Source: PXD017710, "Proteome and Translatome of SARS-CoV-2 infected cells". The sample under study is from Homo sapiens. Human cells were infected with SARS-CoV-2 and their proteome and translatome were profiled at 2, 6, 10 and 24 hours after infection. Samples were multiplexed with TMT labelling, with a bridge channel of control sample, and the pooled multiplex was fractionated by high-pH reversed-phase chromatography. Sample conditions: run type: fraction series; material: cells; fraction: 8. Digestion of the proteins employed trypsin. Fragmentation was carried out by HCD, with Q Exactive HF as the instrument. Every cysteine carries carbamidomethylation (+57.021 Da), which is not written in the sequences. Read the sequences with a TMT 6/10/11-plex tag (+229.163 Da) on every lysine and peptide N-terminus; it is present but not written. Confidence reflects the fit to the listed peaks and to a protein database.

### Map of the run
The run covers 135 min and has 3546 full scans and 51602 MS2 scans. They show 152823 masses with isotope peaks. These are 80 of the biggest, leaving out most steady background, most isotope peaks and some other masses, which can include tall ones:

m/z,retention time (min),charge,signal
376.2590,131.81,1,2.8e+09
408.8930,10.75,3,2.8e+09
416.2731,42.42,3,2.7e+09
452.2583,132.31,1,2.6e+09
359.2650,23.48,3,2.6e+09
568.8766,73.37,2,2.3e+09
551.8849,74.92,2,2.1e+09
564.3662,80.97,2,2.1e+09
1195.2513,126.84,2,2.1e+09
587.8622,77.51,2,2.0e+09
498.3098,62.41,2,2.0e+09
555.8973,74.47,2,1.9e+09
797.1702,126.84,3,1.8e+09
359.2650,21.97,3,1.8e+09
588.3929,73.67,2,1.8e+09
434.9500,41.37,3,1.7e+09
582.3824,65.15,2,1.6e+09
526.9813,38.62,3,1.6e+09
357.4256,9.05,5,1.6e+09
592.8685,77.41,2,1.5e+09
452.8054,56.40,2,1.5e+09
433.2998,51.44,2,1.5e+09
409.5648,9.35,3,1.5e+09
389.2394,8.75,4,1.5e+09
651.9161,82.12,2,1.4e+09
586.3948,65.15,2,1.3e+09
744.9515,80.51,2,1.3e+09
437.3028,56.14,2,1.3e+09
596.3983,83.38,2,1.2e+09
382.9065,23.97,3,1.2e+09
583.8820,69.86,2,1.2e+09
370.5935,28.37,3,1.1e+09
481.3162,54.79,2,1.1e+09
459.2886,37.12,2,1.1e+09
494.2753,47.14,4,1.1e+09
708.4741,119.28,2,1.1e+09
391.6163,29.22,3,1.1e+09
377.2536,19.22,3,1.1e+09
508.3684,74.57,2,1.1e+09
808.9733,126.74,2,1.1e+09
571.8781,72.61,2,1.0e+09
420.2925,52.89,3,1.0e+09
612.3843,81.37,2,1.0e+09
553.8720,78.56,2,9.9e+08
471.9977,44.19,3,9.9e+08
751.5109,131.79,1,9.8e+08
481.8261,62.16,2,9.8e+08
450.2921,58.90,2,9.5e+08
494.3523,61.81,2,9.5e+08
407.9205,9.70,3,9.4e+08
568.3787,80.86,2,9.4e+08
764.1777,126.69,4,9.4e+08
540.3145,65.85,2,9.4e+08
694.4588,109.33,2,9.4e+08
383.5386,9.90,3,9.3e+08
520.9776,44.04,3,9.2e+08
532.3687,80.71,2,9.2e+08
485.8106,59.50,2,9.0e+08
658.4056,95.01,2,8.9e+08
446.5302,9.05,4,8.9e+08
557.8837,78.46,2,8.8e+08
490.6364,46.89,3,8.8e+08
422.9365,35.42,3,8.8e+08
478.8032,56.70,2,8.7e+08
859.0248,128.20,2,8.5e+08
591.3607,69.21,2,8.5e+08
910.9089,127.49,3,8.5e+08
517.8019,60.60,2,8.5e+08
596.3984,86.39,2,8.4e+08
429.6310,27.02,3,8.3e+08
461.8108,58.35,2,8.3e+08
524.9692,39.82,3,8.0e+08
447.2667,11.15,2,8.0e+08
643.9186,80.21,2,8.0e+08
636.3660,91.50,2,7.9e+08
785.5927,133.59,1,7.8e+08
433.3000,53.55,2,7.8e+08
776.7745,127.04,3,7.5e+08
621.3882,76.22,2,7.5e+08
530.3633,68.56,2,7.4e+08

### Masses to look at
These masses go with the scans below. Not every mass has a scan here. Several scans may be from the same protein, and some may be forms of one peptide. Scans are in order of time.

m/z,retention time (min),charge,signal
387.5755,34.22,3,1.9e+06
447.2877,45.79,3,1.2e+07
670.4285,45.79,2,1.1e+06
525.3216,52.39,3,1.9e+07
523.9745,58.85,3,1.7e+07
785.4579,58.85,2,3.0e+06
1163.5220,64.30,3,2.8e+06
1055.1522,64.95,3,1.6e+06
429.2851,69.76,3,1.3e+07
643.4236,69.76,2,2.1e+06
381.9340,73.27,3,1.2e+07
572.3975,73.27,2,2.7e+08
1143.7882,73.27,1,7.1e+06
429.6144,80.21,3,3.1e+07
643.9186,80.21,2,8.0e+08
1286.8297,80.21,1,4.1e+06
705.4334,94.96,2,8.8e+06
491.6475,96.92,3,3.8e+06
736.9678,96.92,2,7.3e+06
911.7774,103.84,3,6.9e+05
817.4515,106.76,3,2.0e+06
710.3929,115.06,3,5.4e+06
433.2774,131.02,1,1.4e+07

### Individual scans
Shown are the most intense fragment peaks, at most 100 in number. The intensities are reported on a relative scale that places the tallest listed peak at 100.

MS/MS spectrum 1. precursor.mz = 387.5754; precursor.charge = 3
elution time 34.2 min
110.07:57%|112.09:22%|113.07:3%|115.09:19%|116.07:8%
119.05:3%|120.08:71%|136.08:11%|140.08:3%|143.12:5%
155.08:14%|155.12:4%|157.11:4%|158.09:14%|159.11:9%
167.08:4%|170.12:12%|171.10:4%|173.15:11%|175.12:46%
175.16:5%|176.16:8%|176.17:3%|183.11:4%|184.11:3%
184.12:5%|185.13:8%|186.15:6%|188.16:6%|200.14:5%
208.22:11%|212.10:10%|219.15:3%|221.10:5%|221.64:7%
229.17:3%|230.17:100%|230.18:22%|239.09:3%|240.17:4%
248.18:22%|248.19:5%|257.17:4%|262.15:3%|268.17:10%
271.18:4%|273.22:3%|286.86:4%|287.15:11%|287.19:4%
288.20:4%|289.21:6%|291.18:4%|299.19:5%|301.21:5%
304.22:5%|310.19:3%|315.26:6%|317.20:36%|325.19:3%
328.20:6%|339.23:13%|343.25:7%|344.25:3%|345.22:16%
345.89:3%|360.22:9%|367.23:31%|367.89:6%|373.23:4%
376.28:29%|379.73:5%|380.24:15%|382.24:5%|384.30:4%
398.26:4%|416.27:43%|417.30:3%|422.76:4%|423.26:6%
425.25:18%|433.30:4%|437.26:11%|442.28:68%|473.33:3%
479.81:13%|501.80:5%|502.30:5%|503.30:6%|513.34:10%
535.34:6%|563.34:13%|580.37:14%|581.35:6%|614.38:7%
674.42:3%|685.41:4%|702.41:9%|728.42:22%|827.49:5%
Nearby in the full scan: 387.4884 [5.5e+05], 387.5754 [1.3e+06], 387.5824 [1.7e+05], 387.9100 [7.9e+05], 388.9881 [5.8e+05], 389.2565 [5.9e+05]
Identified fragments: {"175.12": "y1 +R", "288.20": "y2 +L", "345.22": "y3 +G", "442.28": "y4 +P", "221.64": "y4^2+", "373.23": "y6^2+ +FR", "422.76": "y7^2+ +V", "317.20": "b1 +S", "416.27": "b2 +V", "563.34": "b3 +F", "360.22": "b4^2+ +R", "437.26": "b6^2+ +PG", "157.11": "y1-H2O", "158.09": "y1-NH3", "271.18": "y2-NH3", "328.20": "y3-NH3", "425.25": "y4-NH3", "581.35": "y5-NH3", "291.18": "y5-NH3^2+", "728.42": "y6-NH3", "827.49": "y7-NH3", "398.26": "b2-H2O", "702.41": "b4-NH3", "289.21": "a1", "535.34": "a3", "268.17": "int PGL", "112.09": "immonium R-NH3", "120.08": "immonium F", "230.17": "tag ion"}
Candidate peptides:
- SVFRPGLR (99%)
Source protein: Single-stranded DNA-binding protein, mitochondrial (SSBP1, Q04837)

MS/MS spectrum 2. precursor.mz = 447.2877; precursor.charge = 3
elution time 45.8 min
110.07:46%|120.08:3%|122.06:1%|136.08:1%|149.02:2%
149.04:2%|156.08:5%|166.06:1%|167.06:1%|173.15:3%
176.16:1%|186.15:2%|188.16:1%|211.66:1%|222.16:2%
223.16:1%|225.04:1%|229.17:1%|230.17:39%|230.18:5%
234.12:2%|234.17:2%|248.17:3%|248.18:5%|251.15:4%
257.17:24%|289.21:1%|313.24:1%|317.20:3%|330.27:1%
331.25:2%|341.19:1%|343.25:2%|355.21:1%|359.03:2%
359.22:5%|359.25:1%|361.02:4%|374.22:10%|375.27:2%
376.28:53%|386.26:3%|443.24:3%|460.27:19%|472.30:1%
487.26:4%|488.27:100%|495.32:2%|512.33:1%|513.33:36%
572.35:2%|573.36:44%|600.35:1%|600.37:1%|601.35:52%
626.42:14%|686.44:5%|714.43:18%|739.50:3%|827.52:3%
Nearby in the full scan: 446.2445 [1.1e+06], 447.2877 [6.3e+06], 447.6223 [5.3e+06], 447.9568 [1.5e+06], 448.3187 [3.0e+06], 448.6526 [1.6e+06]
Identified fragments: {"376.28": "y1 +K", "513.33": "y2 +H", "257.17": "y2^2+", "626.42": "y3 +L", "739.50": "y4 +L", "512.33": "y7^2+ +GNI", "317.20": "b1 +S", "374.22": "b2 +G", "488.27": "b3 +N", "601.35": "b4 +I", "714.43": "b5 +L", "827.52": "b6 +L", "359.25": "y1-NH3", "495.32": "y2-H2O", "289.21": "a1", "460.27": "a3", "573.36": "a4", "686.44": "a5", "223.16": "int LH-CO", "251.15": "int LH", "110.07": "immonium H", "230.17": "tag ion"}
Candidate peptides:
- SGNILLHK (99%)
Source protein: ATP-dependent RNA helicase DHX30 (DHX30, Q7L2E3)

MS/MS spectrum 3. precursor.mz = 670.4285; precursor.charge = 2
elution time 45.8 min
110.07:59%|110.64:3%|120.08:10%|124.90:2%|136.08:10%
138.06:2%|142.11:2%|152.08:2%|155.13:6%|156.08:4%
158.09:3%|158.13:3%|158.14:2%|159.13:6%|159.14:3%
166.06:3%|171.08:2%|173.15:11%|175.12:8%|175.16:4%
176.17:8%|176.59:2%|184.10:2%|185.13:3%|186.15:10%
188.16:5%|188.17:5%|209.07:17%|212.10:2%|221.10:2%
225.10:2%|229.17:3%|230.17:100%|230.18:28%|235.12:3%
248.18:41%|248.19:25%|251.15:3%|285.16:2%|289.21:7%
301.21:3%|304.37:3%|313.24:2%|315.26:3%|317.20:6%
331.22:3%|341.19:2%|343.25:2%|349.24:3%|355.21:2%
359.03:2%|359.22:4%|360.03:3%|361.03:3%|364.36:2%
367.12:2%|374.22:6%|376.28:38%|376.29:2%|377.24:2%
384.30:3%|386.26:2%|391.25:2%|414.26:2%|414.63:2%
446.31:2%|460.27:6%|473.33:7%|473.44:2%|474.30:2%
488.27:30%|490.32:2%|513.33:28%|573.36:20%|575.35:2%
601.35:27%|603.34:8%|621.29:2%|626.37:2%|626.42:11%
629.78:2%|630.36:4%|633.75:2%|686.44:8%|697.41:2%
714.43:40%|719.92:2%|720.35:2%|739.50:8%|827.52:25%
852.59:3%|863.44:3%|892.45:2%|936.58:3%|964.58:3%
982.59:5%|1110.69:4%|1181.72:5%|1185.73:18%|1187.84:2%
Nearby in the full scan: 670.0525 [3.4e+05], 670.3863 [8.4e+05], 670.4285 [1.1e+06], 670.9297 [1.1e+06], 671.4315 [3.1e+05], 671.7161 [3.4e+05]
Same neutral mass as scan 2, at another charge and at about the same time. Recurring here: that scan's b3, b4, b5, b6, y1, y2, y3 and y4.
Identified fragments: {"376.28": "y1 +K", "513.33": "y2 +H", "626.42": "y3 +L", "739.50": "y4 +L", "852.59": "y5 +I", "317.20": "b1 +S", "374.22": "b2 +G", "488.27": "b3 +N", "601.35": "b4 +I", "714.43": "b5 +L", "827.52": "b6 +L", "964.58": "b7 +H", "697.41": "b5-NH3", "289.21": "a1", "460.27": "a3", "573.36": "a4", "686.44": "a5", "936.58": "a7", "285.16": "int GNI", "110.07": "immonium H", "230.17": "tag ion"}
Candidate peptides:
- SGNILLHK (99%)
Source protein: ATP-dependent RNA helicase DHX30 (DHX30, Q7L2E3)

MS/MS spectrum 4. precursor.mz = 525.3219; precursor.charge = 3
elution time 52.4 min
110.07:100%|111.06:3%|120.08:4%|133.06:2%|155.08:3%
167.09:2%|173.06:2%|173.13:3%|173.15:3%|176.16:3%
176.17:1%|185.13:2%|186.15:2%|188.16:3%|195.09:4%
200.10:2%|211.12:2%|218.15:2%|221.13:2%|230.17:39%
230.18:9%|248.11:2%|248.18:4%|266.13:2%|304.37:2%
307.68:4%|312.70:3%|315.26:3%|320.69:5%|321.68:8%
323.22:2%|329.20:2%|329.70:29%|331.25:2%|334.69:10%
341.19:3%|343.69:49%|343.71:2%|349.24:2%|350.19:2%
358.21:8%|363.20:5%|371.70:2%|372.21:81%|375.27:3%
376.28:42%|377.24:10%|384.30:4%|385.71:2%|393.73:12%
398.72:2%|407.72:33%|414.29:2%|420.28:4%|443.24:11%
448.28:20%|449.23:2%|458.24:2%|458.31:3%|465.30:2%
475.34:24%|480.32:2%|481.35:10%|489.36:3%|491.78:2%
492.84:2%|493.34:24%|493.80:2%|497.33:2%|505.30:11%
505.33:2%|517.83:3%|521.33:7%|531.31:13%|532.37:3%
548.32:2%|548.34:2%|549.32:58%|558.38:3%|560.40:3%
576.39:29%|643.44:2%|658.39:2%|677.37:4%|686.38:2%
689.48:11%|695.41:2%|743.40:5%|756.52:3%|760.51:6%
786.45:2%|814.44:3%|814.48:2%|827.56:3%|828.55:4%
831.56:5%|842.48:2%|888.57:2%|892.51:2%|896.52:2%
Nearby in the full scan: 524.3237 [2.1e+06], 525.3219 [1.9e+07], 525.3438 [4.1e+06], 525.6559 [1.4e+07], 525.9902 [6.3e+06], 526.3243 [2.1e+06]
Identified fragments: {"376.28": "y1 +K", "475.34": "y2 +V", "576.39": "y3 +T", "689.48": "y4 +L", "760.51": "y5 +A", "888.57": "y7 +GA", "377.24": "b1 +F", "448.28": "b2 +A", "549.32": "b3 +T", "686.38": "b4 +H", "343.69": "b4^2+", "743.40": "b5 +G", "372.21": "b5^2+", "814.44": "b6 +A", "407.72": "b6^2+", "443.24": "b7^2+ +A", "558.38": "y3-H2O", "531.31": "b3-H2O", "334.69": "b4-H2O^2+", "363.20": "b5-H2O^2+", "398.72": "b6-H2O^2+", "349.24": "a1", "420.28": "a2", "521.33": "a3", "658.39": "a4", "786.45": "a6", "167.09": "int HG-CO", "185.13": "int AL", "195.09": "int HG", "200.10": "int GAA", "266.13": "int HGA", "110.07": "immonium H", "120.08": "immonium F", "230.17": "tag ion"}
Candidate peptides:
- FATHGAALTVK (99%)
Source protein: Paraspeckle component 1 (PSPC1, Q8WXF1)

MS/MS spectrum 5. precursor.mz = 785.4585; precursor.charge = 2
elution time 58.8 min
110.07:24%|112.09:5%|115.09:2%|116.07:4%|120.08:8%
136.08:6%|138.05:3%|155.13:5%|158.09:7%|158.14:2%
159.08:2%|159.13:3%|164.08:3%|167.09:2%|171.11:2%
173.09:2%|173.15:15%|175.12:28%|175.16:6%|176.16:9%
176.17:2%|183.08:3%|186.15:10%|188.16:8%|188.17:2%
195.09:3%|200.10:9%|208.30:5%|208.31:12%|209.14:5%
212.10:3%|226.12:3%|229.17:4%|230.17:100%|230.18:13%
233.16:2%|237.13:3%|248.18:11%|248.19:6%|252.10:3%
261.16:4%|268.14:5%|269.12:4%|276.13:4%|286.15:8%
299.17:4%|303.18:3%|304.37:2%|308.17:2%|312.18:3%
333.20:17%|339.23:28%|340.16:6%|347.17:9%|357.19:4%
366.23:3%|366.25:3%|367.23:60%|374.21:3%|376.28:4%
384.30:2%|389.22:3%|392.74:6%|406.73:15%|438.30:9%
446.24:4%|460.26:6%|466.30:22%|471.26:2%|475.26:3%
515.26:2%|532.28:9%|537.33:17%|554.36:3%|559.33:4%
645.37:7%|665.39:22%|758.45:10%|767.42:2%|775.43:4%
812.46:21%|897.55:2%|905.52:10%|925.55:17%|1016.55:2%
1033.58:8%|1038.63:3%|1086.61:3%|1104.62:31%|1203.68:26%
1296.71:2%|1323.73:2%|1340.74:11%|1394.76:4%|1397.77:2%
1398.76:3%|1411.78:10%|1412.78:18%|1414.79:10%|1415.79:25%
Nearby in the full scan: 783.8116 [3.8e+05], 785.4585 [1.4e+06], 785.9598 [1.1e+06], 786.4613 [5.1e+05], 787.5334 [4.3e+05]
Identified fragments: {"175.12": "y1 +R", "303.18": "y2 +Q", "374.21": "y3 +A", "475.26": "y4 +T", "532.28": "y5 +G", "645.37": "y6 +I", "758.45": "y7 +L", "905.52": "y8 +F", "1033.58": "y9 +Q", "1104.62": "y10 +A", "1203.68": "y11 +V", "367.23": "b1 +H", "466.30": "b2 +V", "537.33": "b3 +A", "665.39": "b4 +Q", "812.46": "b5 +F", "925.55": "b6 +L", "1038.63": "b7 +I", "158.09": "y1-NH3", "286.15": "y2-NH3", "357.19": "y3-NH3", "515.26": "y5-NH3", "1016.55": "y9-NH3", "1086.61": "y10-H2O", "339.23": "a1", "438.30": "a2", "897.55": "a6", "159.08": "int GT", "171.11": "int VA", "173.09": "int TA", "200.10": "int AQ", "233.16": "int FL-CO", "261.16": "int FL", "276.13": "int QF", "299.17": "int VAQ", "347.17": "int AQF", "389.22": "int QFL", "446.24": "int VAQF", "460.26": "int AQFL", "110.07": "immonium H", "112.09": "immonium R-NH3", "120.08": "immonium F", "230.17": "tag ion"}
Candidate peptides:
- HVAQFLIGTAQR (99%)
Source protein: Pre-mRNA-splicing factor ATP-dependent RNA helicase DHX16 (DHX16, O60231)

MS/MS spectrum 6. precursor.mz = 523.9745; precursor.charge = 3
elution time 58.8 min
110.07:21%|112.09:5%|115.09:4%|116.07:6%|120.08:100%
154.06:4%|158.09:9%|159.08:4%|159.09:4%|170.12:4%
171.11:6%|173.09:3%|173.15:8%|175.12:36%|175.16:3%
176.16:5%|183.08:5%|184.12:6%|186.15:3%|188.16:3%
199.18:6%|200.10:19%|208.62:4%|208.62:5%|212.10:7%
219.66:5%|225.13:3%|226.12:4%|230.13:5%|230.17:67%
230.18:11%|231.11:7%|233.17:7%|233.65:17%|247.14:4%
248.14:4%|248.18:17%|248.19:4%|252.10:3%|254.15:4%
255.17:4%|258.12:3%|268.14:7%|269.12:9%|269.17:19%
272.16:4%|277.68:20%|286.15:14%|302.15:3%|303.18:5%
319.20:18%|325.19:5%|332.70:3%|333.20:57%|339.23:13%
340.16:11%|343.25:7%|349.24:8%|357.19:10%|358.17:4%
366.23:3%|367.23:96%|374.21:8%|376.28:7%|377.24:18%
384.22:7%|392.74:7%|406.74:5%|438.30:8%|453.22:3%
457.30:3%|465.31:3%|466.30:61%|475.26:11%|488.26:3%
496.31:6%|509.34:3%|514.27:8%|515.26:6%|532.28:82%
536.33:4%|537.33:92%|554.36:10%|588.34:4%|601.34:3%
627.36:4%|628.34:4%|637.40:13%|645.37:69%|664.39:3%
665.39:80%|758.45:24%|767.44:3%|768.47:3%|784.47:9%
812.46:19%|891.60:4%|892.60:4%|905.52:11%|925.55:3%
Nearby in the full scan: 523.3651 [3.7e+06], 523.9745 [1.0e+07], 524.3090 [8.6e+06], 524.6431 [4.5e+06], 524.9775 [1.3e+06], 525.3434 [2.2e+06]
Same neutral mass as scan 5, at another charge and at about the same time. Recurring here: scan 5's y1, y2, y3, y4, y5, y6, y7 and y8.
Identified fragments: {"175.12": "y1 +R", "303.18": "y2 +Q", "374.21": "y3 +A", "475.26": "y4 +T", "532.28": "y5 +G", "645.37": "y6 +I", "758.45": "y7 +L", "905.52": "y8 +F", "367.23": "b1 +H", "184.12": "b1^2+", "466.30": "b2 +V", "233.65": "b2^2+", "537.33": "b3 +A", "269.17": "b3^2+", "665.39": "b4 +Q", "333.20": "b4^2+", "812.46": "b5 +F", "406.74": "b5^2+", "925.55": "b6 +L", "158.09": "y1-NH3", "286.15": "y2-NH3", "357.19": "y3-NH3", "514.27": "y5-H2O", "515.26": "y5-NH3", "627.36": "y6-H2O", "628.34": "y6-NH3", "339.23": "a1", "438.30": "a2", "509.34": "a3", "637.40": "a4", "784.47": "a5", "159.08": "int GT", "171.11": "int VA", "173.09": "int TA", "200.10": "int AQ", "254.15": "int IGT-H2O", "272.16": "int IGT", "358.17": "int GTAQ", "110.07": "immonium H", "112.09": "immonium R-NH3", "120.08": "immonium F", "230.17": "tag ion"}
Candidate peptides:
- HVAQFLIGTAQR (99%)
Source protein: Pre-mRNA-splicing factor ATP-dependent RNA helicase DHX16 (DHX16, O60231)

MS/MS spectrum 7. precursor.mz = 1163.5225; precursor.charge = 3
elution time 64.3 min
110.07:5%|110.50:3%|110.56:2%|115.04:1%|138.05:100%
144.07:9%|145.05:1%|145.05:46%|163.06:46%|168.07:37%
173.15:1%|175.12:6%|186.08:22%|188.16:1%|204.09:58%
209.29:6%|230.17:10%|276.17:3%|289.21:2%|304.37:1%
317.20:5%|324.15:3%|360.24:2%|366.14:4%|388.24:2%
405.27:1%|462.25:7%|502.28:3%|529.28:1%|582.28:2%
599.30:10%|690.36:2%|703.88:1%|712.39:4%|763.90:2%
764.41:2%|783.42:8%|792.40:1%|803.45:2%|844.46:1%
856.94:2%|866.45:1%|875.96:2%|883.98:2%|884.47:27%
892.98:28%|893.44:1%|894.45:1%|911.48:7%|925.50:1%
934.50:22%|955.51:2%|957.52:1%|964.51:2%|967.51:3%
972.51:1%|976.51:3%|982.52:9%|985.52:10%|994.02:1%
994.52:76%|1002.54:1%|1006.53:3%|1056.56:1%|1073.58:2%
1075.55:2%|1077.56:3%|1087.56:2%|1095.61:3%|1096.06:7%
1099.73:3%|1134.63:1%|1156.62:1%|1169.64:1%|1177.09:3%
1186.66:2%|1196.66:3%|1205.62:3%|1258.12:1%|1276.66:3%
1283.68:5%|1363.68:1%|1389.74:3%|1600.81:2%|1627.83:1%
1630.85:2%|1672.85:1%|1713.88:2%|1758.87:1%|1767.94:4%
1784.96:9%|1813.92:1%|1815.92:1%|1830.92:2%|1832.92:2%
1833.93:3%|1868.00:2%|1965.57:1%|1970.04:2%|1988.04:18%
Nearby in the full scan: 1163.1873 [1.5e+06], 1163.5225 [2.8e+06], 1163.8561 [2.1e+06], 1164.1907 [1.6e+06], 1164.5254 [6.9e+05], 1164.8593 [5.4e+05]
Identified fragments: {"175.12": "y1 +R", "276.17": "y2 +T", "462.25": "y3 +W", "599.30": "y4 +H", "712.39": "y5 +L", "783.42": "y6 +A", "911.48": "y7 +Q", "982.52": "y8 +A", "1095.61": "y9 +L", "1196.66": "y10 +T", "1283.68": "y11 +S", "317.20": "b1 +S", "388.24": "b2 +A", "502.28": "b3 +N", "690.36": "b5 +ST", "803.45": "b6 +L", "1002.54": "b8 +AQ", "1073.58": "b9 +A", "1186.66": "b10 +L", "582.28": "y4-NH3", "964.51": "y8-H2O", "985.52": "b8-NH3", "1056.56": "b9-NH3", "1169.64": "b10-NH3", "289.21": "a1", "360.24": "a2", "138.05": "HexNAc fragment", "144.07": "HexNAc fragment", "168.07": "HexNAc-2H2O", "186.08": "HexNAc-H2O", "204.09": "HexNAc", "366.14": "HexHexNAc", "892.98": "Y0^2+", "994.52": "Y1^2+", "1096.06": "Y2^2+", "1177.09": "Y3^2+", "1258.12": "Y4^2+", "1784.96": "Y0", "1988.04": "Y1", "324.15": "int HW", "110.07": "immonium H", "230.17": "tag ion"}
Candidate peptides:
- SAN[Glycan:HexNAc2Hex8]STLAQALHWTR isolated at M+1 (90%)
Source protein: Lipase maturation factor 2 (LMF2, Q9BU23)

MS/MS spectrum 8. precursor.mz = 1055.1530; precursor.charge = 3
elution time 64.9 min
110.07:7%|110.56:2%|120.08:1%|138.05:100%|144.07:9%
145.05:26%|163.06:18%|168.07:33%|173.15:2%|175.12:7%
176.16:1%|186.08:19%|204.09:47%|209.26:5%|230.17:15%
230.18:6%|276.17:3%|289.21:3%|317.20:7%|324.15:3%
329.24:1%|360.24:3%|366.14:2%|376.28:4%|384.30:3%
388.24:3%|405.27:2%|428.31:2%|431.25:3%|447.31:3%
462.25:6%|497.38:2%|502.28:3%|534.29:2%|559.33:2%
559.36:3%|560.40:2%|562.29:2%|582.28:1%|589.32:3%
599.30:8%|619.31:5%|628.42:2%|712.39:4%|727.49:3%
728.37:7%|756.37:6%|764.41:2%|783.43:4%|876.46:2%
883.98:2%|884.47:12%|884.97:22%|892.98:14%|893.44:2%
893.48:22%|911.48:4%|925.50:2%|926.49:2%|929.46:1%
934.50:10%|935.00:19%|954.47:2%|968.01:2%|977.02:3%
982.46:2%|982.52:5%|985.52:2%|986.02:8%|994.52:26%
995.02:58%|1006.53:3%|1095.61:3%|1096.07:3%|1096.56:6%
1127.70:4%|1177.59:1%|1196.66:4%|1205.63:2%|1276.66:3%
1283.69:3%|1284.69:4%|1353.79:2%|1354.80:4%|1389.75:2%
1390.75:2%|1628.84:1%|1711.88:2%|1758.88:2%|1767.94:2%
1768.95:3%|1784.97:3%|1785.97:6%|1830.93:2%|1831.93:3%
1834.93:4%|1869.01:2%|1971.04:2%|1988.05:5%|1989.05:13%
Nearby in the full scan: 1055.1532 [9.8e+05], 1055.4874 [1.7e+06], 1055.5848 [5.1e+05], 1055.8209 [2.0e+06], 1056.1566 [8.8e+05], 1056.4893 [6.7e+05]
Identified fragments: {"175.12": "y1 +R", "276.17": "y2 +T", "462.25": "y3 +W", "599.30": "y4 +H", "712.39": "y5 +L", "783.43": "y6 +A", "911.48": "y7 +Q", "982.52": "y8 +A", "1095.61": "y9 +L", "1196.66": "y10 +T", "1283.69": "y11 +S", "317.20": "b1 +S", "388.24": "b2 +A", "502.28": "b3 +N", "589.32": "b4 +S", "582.28": "y4-NH3", "985.52": "b8-NH3", "289.21": "a1", "360.24": "a2", "138.05": "HexNAc fragment", "144.07": "HexNAc fragment", "168.07": "HexNAc-2H2O", "186.08": "HexNAc-H2O", "204.09": "HexNAc", "366.14": "HexHexNAc", "892.98": "Y0^2+", "994.52": "Y1^2+", "1096.07": "Y2^2+", "1784.97": "Y0", "1988.05": "Y1", "324.15": "int HW", "110.07": "immonium H", "230.17": "tag ion", "893.48": "Y0^2+ iso1", "995.02": "Y1^2+ iso1", "1096.56": "Y2^2+ iso1", "1284.69": "y11 iso1", "1785.97": "Y0 iso1"}
Candidate peptides:
- SAN[Glycan:HexNAc2Hex6]STLAQALHWTR (90%)
Source protein: Lipase maturation factor 2 (LMF2, Q9BU23)

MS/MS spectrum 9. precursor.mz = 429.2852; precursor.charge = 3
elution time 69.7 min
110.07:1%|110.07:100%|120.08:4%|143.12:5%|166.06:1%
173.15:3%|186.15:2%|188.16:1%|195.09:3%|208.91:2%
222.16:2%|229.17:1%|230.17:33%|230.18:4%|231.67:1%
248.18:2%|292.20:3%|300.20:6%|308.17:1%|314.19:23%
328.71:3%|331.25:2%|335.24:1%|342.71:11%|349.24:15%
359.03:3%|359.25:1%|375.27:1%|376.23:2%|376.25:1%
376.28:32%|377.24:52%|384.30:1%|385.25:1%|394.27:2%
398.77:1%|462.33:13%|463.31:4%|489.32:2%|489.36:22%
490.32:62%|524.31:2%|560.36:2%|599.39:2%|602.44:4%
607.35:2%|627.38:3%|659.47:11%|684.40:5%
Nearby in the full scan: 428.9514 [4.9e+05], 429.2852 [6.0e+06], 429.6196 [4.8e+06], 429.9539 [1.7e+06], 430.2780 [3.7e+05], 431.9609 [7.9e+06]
Identified fragments: {"376.28": "y1 +K", "489.36": "y2 +I", "602.44": "y3 +L", "659.47": "y4 +G", "398.77": "y5^2+ +H", "377.24": "b1 +F", "490.32": "b2 +I", "627.38": "b3 +H", "314.19": "b3^2+", "684.40": "b4 +G", "342.71": "b4^2+", "359.25": "y1-NH3", "349.24": "a1", "462.33": "a2", "599.39": "a3", "195.09": "int HG", "308.17": "int IHG", "110.07": "immonium H", "120.08": "immonium F", "230.17": "tag ion"}
Candidate peptides:
- FIHGLIK (99%)
Source protein: ATP-dependent RNA helicase DHX30 (DHX30, Q7L2E3)

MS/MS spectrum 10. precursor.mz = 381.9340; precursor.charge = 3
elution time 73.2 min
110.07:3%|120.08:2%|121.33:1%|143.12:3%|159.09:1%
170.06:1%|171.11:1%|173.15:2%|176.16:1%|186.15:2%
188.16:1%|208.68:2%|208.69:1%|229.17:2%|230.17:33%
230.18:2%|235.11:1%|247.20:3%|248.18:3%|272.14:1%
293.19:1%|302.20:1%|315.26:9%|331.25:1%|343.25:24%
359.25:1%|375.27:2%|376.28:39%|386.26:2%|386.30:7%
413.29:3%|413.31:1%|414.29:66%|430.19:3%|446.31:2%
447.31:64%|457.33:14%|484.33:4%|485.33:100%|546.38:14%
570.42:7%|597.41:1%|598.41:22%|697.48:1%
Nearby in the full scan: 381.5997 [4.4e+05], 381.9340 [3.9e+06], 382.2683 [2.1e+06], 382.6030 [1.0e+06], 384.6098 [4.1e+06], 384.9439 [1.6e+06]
Identified fragments: {"376.28": "y1 +K", "447.31": "y2 +A", "546.38": "y3 +V", "343.25": "b1 +L", "414.29": "b2 +A", "485.33": "b3 +A", "598.41": "b4 +I", "697.48": "b5 +V", "359.25": "y1-NH3", "315.26": "a1", "386.30": "a2", "457.33": "a3", "570.42": "a4", "143.12": "int VA-CO", "171.11": "int VA", "230.17": "tag ion"}
Candidate peptides:
- LAAIVAK (99%)
Source protein: Large ribosomal subunit protein uL13 (RPL13A, P40429)

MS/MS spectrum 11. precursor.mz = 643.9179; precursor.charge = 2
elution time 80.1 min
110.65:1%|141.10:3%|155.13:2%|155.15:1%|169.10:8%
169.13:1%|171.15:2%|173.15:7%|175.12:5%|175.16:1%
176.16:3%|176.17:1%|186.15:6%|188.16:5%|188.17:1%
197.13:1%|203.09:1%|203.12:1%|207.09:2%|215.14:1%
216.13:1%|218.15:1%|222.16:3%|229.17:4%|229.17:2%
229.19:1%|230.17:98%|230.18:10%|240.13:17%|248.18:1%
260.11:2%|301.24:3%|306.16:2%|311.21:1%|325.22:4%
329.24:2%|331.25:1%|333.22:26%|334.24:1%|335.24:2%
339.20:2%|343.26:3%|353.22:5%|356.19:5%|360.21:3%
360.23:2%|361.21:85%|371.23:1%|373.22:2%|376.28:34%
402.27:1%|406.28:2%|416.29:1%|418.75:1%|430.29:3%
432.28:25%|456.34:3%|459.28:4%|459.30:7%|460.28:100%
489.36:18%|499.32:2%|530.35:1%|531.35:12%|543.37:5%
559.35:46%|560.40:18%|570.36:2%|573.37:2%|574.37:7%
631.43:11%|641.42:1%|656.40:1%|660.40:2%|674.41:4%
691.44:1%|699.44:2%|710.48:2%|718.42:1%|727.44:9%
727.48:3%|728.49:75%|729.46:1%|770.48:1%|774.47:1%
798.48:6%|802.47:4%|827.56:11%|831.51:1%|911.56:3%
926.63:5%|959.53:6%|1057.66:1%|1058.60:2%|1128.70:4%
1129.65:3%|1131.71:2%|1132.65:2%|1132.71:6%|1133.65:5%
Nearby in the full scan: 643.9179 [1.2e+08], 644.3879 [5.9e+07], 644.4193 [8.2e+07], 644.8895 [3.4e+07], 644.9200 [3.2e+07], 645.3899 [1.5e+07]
Identified fragments: {"376.28": "y1 +K", "489.36": "y2 +L", "560.40": "y3 +A", "631.43": "y4 +A", "728.49": "y5 +P", "827.56": "y6 +V", "926.63": "y7 +V", "361.21": "b1 +M", "460.28": "b2 +V", "559.35": "b3 +V", "656.40": "b4 +P", "727.44": "b5 +A", "798.48": "b6 +A", "911.56": "b7 +L", "543.37": "y3-NH3", "333.22": "a1", "432.28": "a2", "531.35": "a3", "699.44": "a5", "770.48": "a6", "141.10": "int PA-CO", "169.10": "int PA", "169.13": "int VP-CO", "197.13": "int VP", "240.13": "int PAA", "339.20": "int VPAA", "353.22": "int PAAL", "230.17": "tag ion"}
Candidate peptides:
- MVVPAALK (99%)
Source protein: Large ribosomal subunit protein uL13 (RPL13A, P40429) (or a close relative)

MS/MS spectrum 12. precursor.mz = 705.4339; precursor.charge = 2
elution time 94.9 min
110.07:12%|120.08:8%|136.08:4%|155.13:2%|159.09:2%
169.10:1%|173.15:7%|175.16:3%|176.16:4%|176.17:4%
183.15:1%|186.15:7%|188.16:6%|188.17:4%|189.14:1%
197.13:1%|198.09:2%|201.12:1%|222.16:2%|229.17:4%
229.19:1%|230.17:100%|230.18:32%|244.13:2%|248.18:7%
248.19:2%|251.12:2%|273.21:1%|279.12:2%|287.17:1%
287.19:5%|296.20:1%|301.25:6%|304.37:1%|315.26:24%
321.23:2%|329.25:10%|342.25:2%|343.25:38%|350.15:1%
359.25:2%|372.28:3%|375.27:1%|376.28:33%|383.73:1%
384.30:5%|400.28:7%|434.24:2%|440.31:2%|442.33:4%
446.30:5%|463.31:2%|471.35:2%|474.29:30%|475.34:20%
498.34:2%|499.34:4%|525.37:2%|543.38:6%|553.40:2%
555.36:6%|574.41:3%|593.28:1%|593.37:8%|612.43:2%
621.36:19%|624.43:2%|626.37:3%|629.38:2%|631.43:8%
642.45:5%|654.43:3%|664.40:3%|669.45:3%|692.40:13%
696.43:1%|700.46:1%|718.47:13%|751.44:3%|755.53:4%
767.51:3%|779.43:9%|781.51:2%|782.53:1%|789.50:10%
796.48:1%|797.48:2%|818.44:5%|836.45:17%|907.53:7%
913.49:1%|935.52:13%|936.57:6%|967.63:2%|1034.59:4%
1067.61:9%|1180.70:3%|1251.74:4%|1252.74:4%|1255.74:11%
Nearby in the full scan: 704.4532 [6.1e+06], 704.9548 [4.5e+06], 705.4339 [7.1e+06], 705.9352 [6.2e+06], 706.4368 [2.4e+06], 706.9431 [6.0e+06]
Identified fragments: {"376.28": "y1 +K", "475.34": "y2 +V", "574.41": "y3 +V", "631.43": "y4 +G", "718.47": "y5 +S", "789.50": "y6 +A", "936.57": "y7 +F", "1067.61": "y8 +M", "343.25": "b1 +L", "474.29": "b2 +M", "621.36": "b3 +F", "692.40": "b4 +A", "779.43": "b5 +S", "836.45": "b6 +G", "935.52": "b7 +V", "1034.59": "b8 +V", "359.25": "y1-NH3", "700.46": "y5-H2O", "818.44": "b6-H2O", "315.26": "a1", "446.30": "a2", "593.37": "a3", "664.40": "a4", "751.44": "a5", "907.53": "a7", "696.43": "precursor-H2O^2+", "244.13": "int SGV", "251.12": "int MF-CO", "279.12": "int MF", "350.15": "int MFA", "120.08": "immonium F", "230.17": "tag ion"}
Candidate peptides:
- LMFASGVVK (99%)
Source protein: Lipase maturation factor 2 (LMF2, Q9BU23)
Probably mixed in: GLVLGIYSK (2+, m/z 704.45): b2 400.28, y2 463.31, b3 499.34, b4 612.43, y3 626.37, b5 669.45, b6 782.53, y5 796.48

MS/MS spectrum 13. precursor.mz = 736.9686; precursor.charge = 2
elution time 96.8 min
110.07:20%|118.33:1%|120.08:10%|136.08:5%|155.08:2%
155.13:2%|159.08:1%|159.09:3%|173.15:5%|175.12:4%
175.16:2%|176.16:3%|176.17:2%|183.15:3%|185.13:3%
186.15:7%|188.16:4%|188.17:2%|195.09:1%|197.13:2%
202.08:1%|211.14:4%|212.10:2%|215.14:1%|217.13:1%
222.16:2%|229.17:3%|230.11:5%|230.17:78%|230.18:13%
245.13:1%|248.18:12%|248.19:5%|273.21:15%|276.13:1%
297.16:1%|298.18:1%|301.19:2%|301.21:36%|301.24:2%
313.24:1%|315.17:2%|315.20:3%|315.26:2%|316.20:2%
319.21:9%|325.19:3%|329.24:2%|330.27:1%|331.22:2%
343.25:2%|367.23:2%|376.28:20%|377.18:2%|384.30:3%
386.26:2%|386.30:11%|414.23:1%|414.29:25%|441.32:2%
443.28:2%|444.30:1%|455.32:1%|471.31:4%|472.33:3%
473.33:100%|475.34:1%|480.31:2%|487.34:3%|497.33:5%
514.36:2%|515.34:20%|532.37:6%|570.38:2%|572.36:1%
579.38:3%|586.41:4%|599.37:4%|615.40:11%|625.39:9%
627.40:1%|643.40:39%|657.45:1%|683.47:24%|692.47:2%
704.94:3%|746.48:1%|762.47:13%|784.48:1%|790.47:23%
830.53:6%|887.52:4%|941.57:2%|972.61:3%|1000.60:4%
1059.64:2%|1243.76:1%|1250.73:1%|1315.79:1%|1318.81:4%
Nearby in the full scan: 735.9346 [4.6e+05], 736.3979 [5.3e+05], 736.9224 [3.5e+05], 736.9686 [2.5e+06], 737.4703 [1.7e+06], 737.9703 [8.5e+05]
Identified fragments: {"376.28": "y1 +K", "473.33": "y2 +P", "586.41": "y3 +L", "683.47": "y4 +P", "830.53": "y5 +F", "1059.64": "y7 +TQ", "301.21": "b1 +A", "414.29": "b2 +L", "515.34": "b3 +T", "643.40": "b4 +Q", "790.47": "b5 +F", "887.52": "b6 +P", "1000.60": "b7 +L", "455.32": "y2-H2O", "941.57": "y6-NH3", "497.33": "b3-H2O", "625.39": "b4-H2O", "273.21": "a1", "386.30": "a2", "487.34": "a3", "615.40": "a4", "762.47": "a5", "972.61": "a7", "183.15": "int PL-CO", "197.13": "int LT-H2O", "211.14": "int PL", "212.10": "int TQ-H2O", "215.14": "int LT", "217.13": "int FP-CO", "230.11": "int TQ", "245.13": "int FP", "276.13": "int QF", "377.18": "int TQF", "120.08": "immonium F", "230.17": "tag ion"}
Candidate peptides:
- ALTQFPLPK (99%)
Source protein: ATP-dependent RNA helicase DHX30 (DHX30, Q7L2E3)

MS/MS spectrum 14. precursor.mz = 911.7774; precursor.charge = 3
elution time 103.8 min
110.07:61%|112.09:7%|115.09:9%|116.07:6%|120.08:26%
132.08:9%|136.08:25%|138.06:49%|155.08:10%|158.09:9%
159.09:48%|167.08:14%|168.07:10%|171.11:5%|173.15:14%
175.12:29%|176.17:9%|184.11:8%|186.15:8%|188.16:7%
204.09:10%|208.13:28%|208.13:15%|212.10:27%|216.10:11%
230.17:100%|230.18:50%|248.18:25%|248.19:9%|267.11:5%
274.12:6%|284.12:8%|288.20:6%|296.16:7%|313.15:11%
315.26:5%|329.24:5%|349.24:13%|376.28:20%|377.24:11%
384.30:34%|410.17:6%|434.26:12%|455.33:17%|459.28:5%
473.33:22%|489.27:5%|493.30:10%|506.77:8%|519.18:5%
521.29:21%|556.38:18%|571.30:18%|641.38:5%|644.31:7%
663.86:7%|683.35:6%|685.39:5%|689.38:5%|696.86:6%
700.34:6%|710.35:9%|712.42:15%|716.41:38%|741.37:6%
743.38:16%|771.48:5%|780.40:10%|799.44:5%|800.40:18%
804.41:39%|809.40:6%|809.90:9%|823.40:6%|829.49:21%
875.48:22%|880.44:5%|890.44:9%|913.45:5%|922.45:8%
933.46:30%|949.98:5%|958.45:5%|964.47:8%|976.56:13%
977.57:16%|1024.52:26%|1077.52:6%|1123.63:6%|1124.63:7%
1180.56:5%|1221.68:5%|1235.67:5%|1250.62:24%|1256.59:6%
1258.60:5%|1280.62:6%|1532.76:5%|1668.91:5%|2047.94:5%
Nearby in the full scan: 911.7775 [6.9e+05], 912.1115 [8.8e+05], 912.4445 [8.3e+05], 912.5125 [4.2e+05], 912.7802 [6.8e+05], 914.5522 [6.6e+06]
Identified fragments: {"175.12": "y1 +R", "743.38": "y6", "377.24": "b1 +F", "434.26": "b2 +G", "521.29": "b3 +S", "689.38": "b5 +PA", "804.41": "b6 +D", "1077.52": "b8 +SW", "710.35": "b10^2+ +WR", "823.40": "b12^2+ +PE", "922.45": "b14^2+ +PT", "158.09": "y1-NH3", "1024.52": "y9-CH4SO", "1250.62": "y11-CH4SO", "913.45": "b14-H2O^2+", "349.24": "a1", "493.30": "a3", "890.44": "precursor-CH4SO^3+", "112.09": "immonium R-NH3", "120.08": "immonium F", "159.09": "immonium W", "230.17": "tag ion"}
Candidate peptides:
- FGSPADSWWRPEPTM[Oxidation]PPTSWR (99%)
Source protein: ATP-dependent RNA helicase DHX30 (DHX30, Q7L2E3)

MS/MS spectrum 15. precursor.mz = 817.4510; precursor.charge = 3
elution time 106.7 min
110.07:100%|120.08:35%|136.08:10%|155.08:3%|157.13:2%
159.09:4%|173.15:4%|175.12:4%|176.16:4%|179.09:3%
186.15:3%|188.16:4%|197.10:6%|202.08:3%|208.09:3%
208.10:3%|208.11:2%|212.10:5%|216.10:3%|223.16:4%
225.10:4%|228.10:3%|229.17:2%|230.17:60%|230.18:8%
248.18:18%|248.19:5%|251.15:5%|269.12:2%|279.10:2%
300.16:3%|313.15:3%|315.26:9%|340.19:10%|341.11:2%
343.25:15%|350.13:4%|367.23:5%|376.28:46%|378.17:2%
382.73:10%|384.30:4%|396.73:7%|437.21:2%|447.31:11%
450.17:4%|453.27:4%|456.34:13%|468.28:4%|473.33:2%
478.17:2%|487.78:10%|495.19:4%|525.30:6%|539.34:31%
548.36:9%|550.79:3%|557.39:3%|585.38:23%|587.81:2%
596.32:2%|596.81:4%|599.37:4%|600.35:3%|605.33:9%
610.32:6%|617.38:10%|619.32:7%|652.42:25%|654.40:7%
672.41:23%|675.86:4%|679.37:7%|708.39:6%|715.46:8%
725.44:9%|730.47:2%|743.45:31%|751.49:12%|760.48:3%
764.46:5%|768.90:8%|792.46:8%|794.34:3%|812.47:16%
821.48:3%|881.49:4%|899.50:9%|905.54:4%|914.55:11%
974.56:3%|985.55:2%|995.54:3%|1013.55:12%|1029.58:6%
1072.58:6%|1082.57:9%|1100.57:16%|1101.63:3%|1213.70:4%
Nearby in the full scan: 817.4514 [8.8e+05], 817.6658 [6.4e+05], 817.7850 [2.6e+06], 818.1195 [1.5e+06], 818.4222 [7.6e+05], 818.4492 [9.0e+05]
Identified fragments: {"376.28": "y1 +K", "539.34": "y2 +Y", "652.42": "y3 +L", "751.49": "y4 +V", "914.55": "y5 +Y", "1029.58": "y6 +D", "1213.70": "y8 +LA", "343.25": "b1 +I", "456.34": "b2 +L", "585.38": "b3 +E", "672.41": "b4 +S", "743.45": "b5 +A", "812.47": "b6 +S[Dehydrated]", "899.50": "b7 +S", "1013.55": "b8 +N", "1100.57": "b9 +S", "619.32": "b10^2+ +H", "675.86": "b11^2+ +L", "768.90": "b13^2+ +AD", "654.40": "b4-H2O", "725.44": "b5-H2O", "881.49": "b7-H2O", "995.54": "b8-H2O", "1082.57": "b9-H2O", "610.32": "b10-H2O^2+", "315.26": "a1", "557.39": "a3", "715.46": "a5", "985.55": "a8", "1072.58": "a9", "197.10": "int SH-CO", "202.08": "int SN", "223.16": "int HL-CO", "225.10": "int SH", "228.10": "int SAS[Dehydrated]", "251.15": "int HL", "279.10": "int DY", "300.16": "int LAD", "350.13": "int ADY", "378.17": "int DYV", "437.21": "int HLAD", "110.07": "immonium H", "136.08": "immonium Y", "230.17": "tag ion"}
Candidate peptides:
- ILESAS[Dehydrated]SNSHLADYVLYK (65%)
- ILESASS[Dehydrated]NSHLADYVLYK (25%)
The site of the modification is ambiguous.
Source protein: Alpha-mannosidase 2 (MAN2A1, Q16706)

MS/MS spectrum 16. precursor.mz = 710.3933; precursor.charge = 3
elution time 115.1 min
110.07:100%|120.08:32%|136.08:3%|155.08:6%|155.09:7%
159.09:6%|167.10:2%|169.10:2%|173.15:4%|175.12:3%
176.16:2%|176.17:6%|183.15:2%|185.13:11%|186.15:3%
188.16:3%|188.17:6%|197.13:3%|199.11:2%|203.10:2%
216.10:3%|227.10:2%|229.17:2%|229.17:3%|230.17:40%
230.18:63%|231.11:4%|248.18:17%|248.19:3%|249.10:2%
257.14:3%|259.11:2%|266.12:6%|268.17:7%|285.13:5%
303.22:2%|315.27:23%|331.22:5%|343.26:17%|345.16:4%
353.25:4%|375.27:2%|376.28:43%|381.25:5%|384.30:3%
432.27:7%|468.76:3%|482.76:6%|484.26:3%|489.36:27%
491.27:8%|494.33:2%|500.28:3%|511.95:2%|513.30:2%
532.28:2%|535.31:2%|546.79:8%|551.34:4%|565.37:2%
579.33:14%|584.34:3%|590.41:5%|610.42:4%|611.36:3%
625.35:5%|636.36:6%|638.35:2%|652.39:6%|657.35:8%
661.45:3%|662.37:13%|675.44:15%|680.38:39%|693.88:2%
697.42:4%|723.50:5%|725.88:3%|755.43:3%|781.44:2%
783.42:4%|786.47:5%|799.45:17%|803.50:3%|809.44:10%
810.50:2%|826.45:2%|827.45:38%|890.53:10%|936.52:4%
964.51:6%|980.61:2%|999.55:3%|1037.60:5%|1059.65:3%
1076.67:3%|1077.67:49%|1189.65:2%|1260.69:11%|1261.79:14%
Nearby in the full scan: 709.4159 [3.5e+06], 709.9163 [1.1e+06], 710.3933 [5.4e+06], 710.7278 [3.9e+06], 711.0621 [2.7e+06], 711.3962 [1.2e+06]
Identified fragments: {"376.28": "y1 +K", "489.36": "y2 +L", "675.44": "y3 +W", "803.50": "y4 +Q", "890.53": "y5 +S", "1037.60": "y6 +F", "331.22": "b1 +T", "432.27": "b2 +T", "579.33": "b3 +F", "680.38": "b4 +T", "827.45": "b5 +F", "964.51": "b6 +H", "482.76": "b6^2+", "546.79": "b7^2+ +Q", "786.47": "y4-NH3", "662.37": "b4-H2O", "809.44": "b5-H2O", "303.22": "a1", "551.34": "a3", "652.39": "a4", "799.45": "a5", "936.52": "a6", "216.10": "int SQ", "257.14": "int FH-CO", "266.12": "int HQ", "285.13": "int FH", "110.07": "immonium H", "120.08": "immonium F", "159.09": "immonium W", "230.17": "tag ion"}
Candidate peptides:
- TTFTFHQFSQWLK (99%)
Source protein: Lipase maturation factor 2 (LMF2, Q9BU23)

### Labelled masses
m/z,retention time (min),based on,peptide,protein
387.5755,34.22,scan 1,SVFRPGLR,SSBP1
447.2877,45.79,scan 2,SGNILLHK,DHX30
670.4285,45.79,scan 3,SGNILLHK,DHX30
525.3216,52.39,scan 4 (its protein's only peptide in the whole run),FATHGAALTVK,PSPC1 (rests on one peptide)
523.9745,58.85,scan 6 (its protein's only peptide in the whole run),HVAQFLIGTAQR,DHX16 (rests on one peptide)
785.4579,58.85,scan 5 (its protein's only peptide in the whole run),HVAQFLIGTAQR,DHX16 (rests on one peptide)
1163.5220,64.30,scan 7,SAN[Glycan:HexNAc2Hex8]STLAQALHWTR isolated at M+1,LMF2
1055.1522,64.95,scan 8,SAN[Glycan:HexNAc2Hex6]STLAQALHWTR,LMF2
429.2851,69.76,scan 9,FIHGLIK,DHX30
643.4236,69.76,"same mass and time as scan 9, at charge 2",FIHGLIK,DHX30
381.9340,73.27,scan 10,LAAIVAK,RPL13A
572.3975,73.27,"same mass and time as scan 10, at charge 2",LAAIVAK,RPL13A
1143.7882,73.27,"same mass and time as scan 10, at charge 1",LAAIVAK,RPL13A
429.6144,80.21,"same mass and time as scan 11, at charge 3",MVVPAALK,RPL13A (or a close relative)
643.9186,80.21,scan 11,MVVPAALK,RPL13A (or a close relative)
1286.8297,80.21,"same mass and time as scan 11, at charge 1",MVVPAALK,RPL13A (or a close relative)
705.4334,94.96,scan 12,LMFASGVVK,LMF2
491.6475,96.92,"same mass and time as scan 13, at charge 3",ALTQFPLPK,DHX30
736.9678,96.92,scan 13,ALTQFPLPK,DHX30
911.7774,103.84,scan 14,FGSPADSWWRPEPTM[Oxidation]PPTSWR,DHX30
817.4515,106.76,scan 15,ILESAS[Dehydrated]SNSHLADYVLYK (site uncertain),MAN2A1
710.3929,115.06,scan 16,TTFTFHQFSQWLK,LMF2
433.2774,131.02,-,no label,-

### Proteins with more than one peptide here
- Scans 2, 3, 9, 13 and 14: 4 peptides of ATP-dependent RNA helicase DHX30 (DHX30, Q7L2E3). These scans cover residues 146-166, 238-246, 974-980 and 1052-1059 of its 1194 residues.
- Scans 7, 8, 12 and 16: 3 peptides of Lipase maturation factor 2 (LMF2, Q9BU23). These scans cover residues 178-186, 350-362 and 614-627 of its 707 residues.
- Scans 10 and 11: 2 peptides of Large ribosomal subunit protein uL13 (RPL13A, P40429). These scans cover residues 19-25 and 118-125 of its 203 residues. 1 of the peptides could also come from a close relative.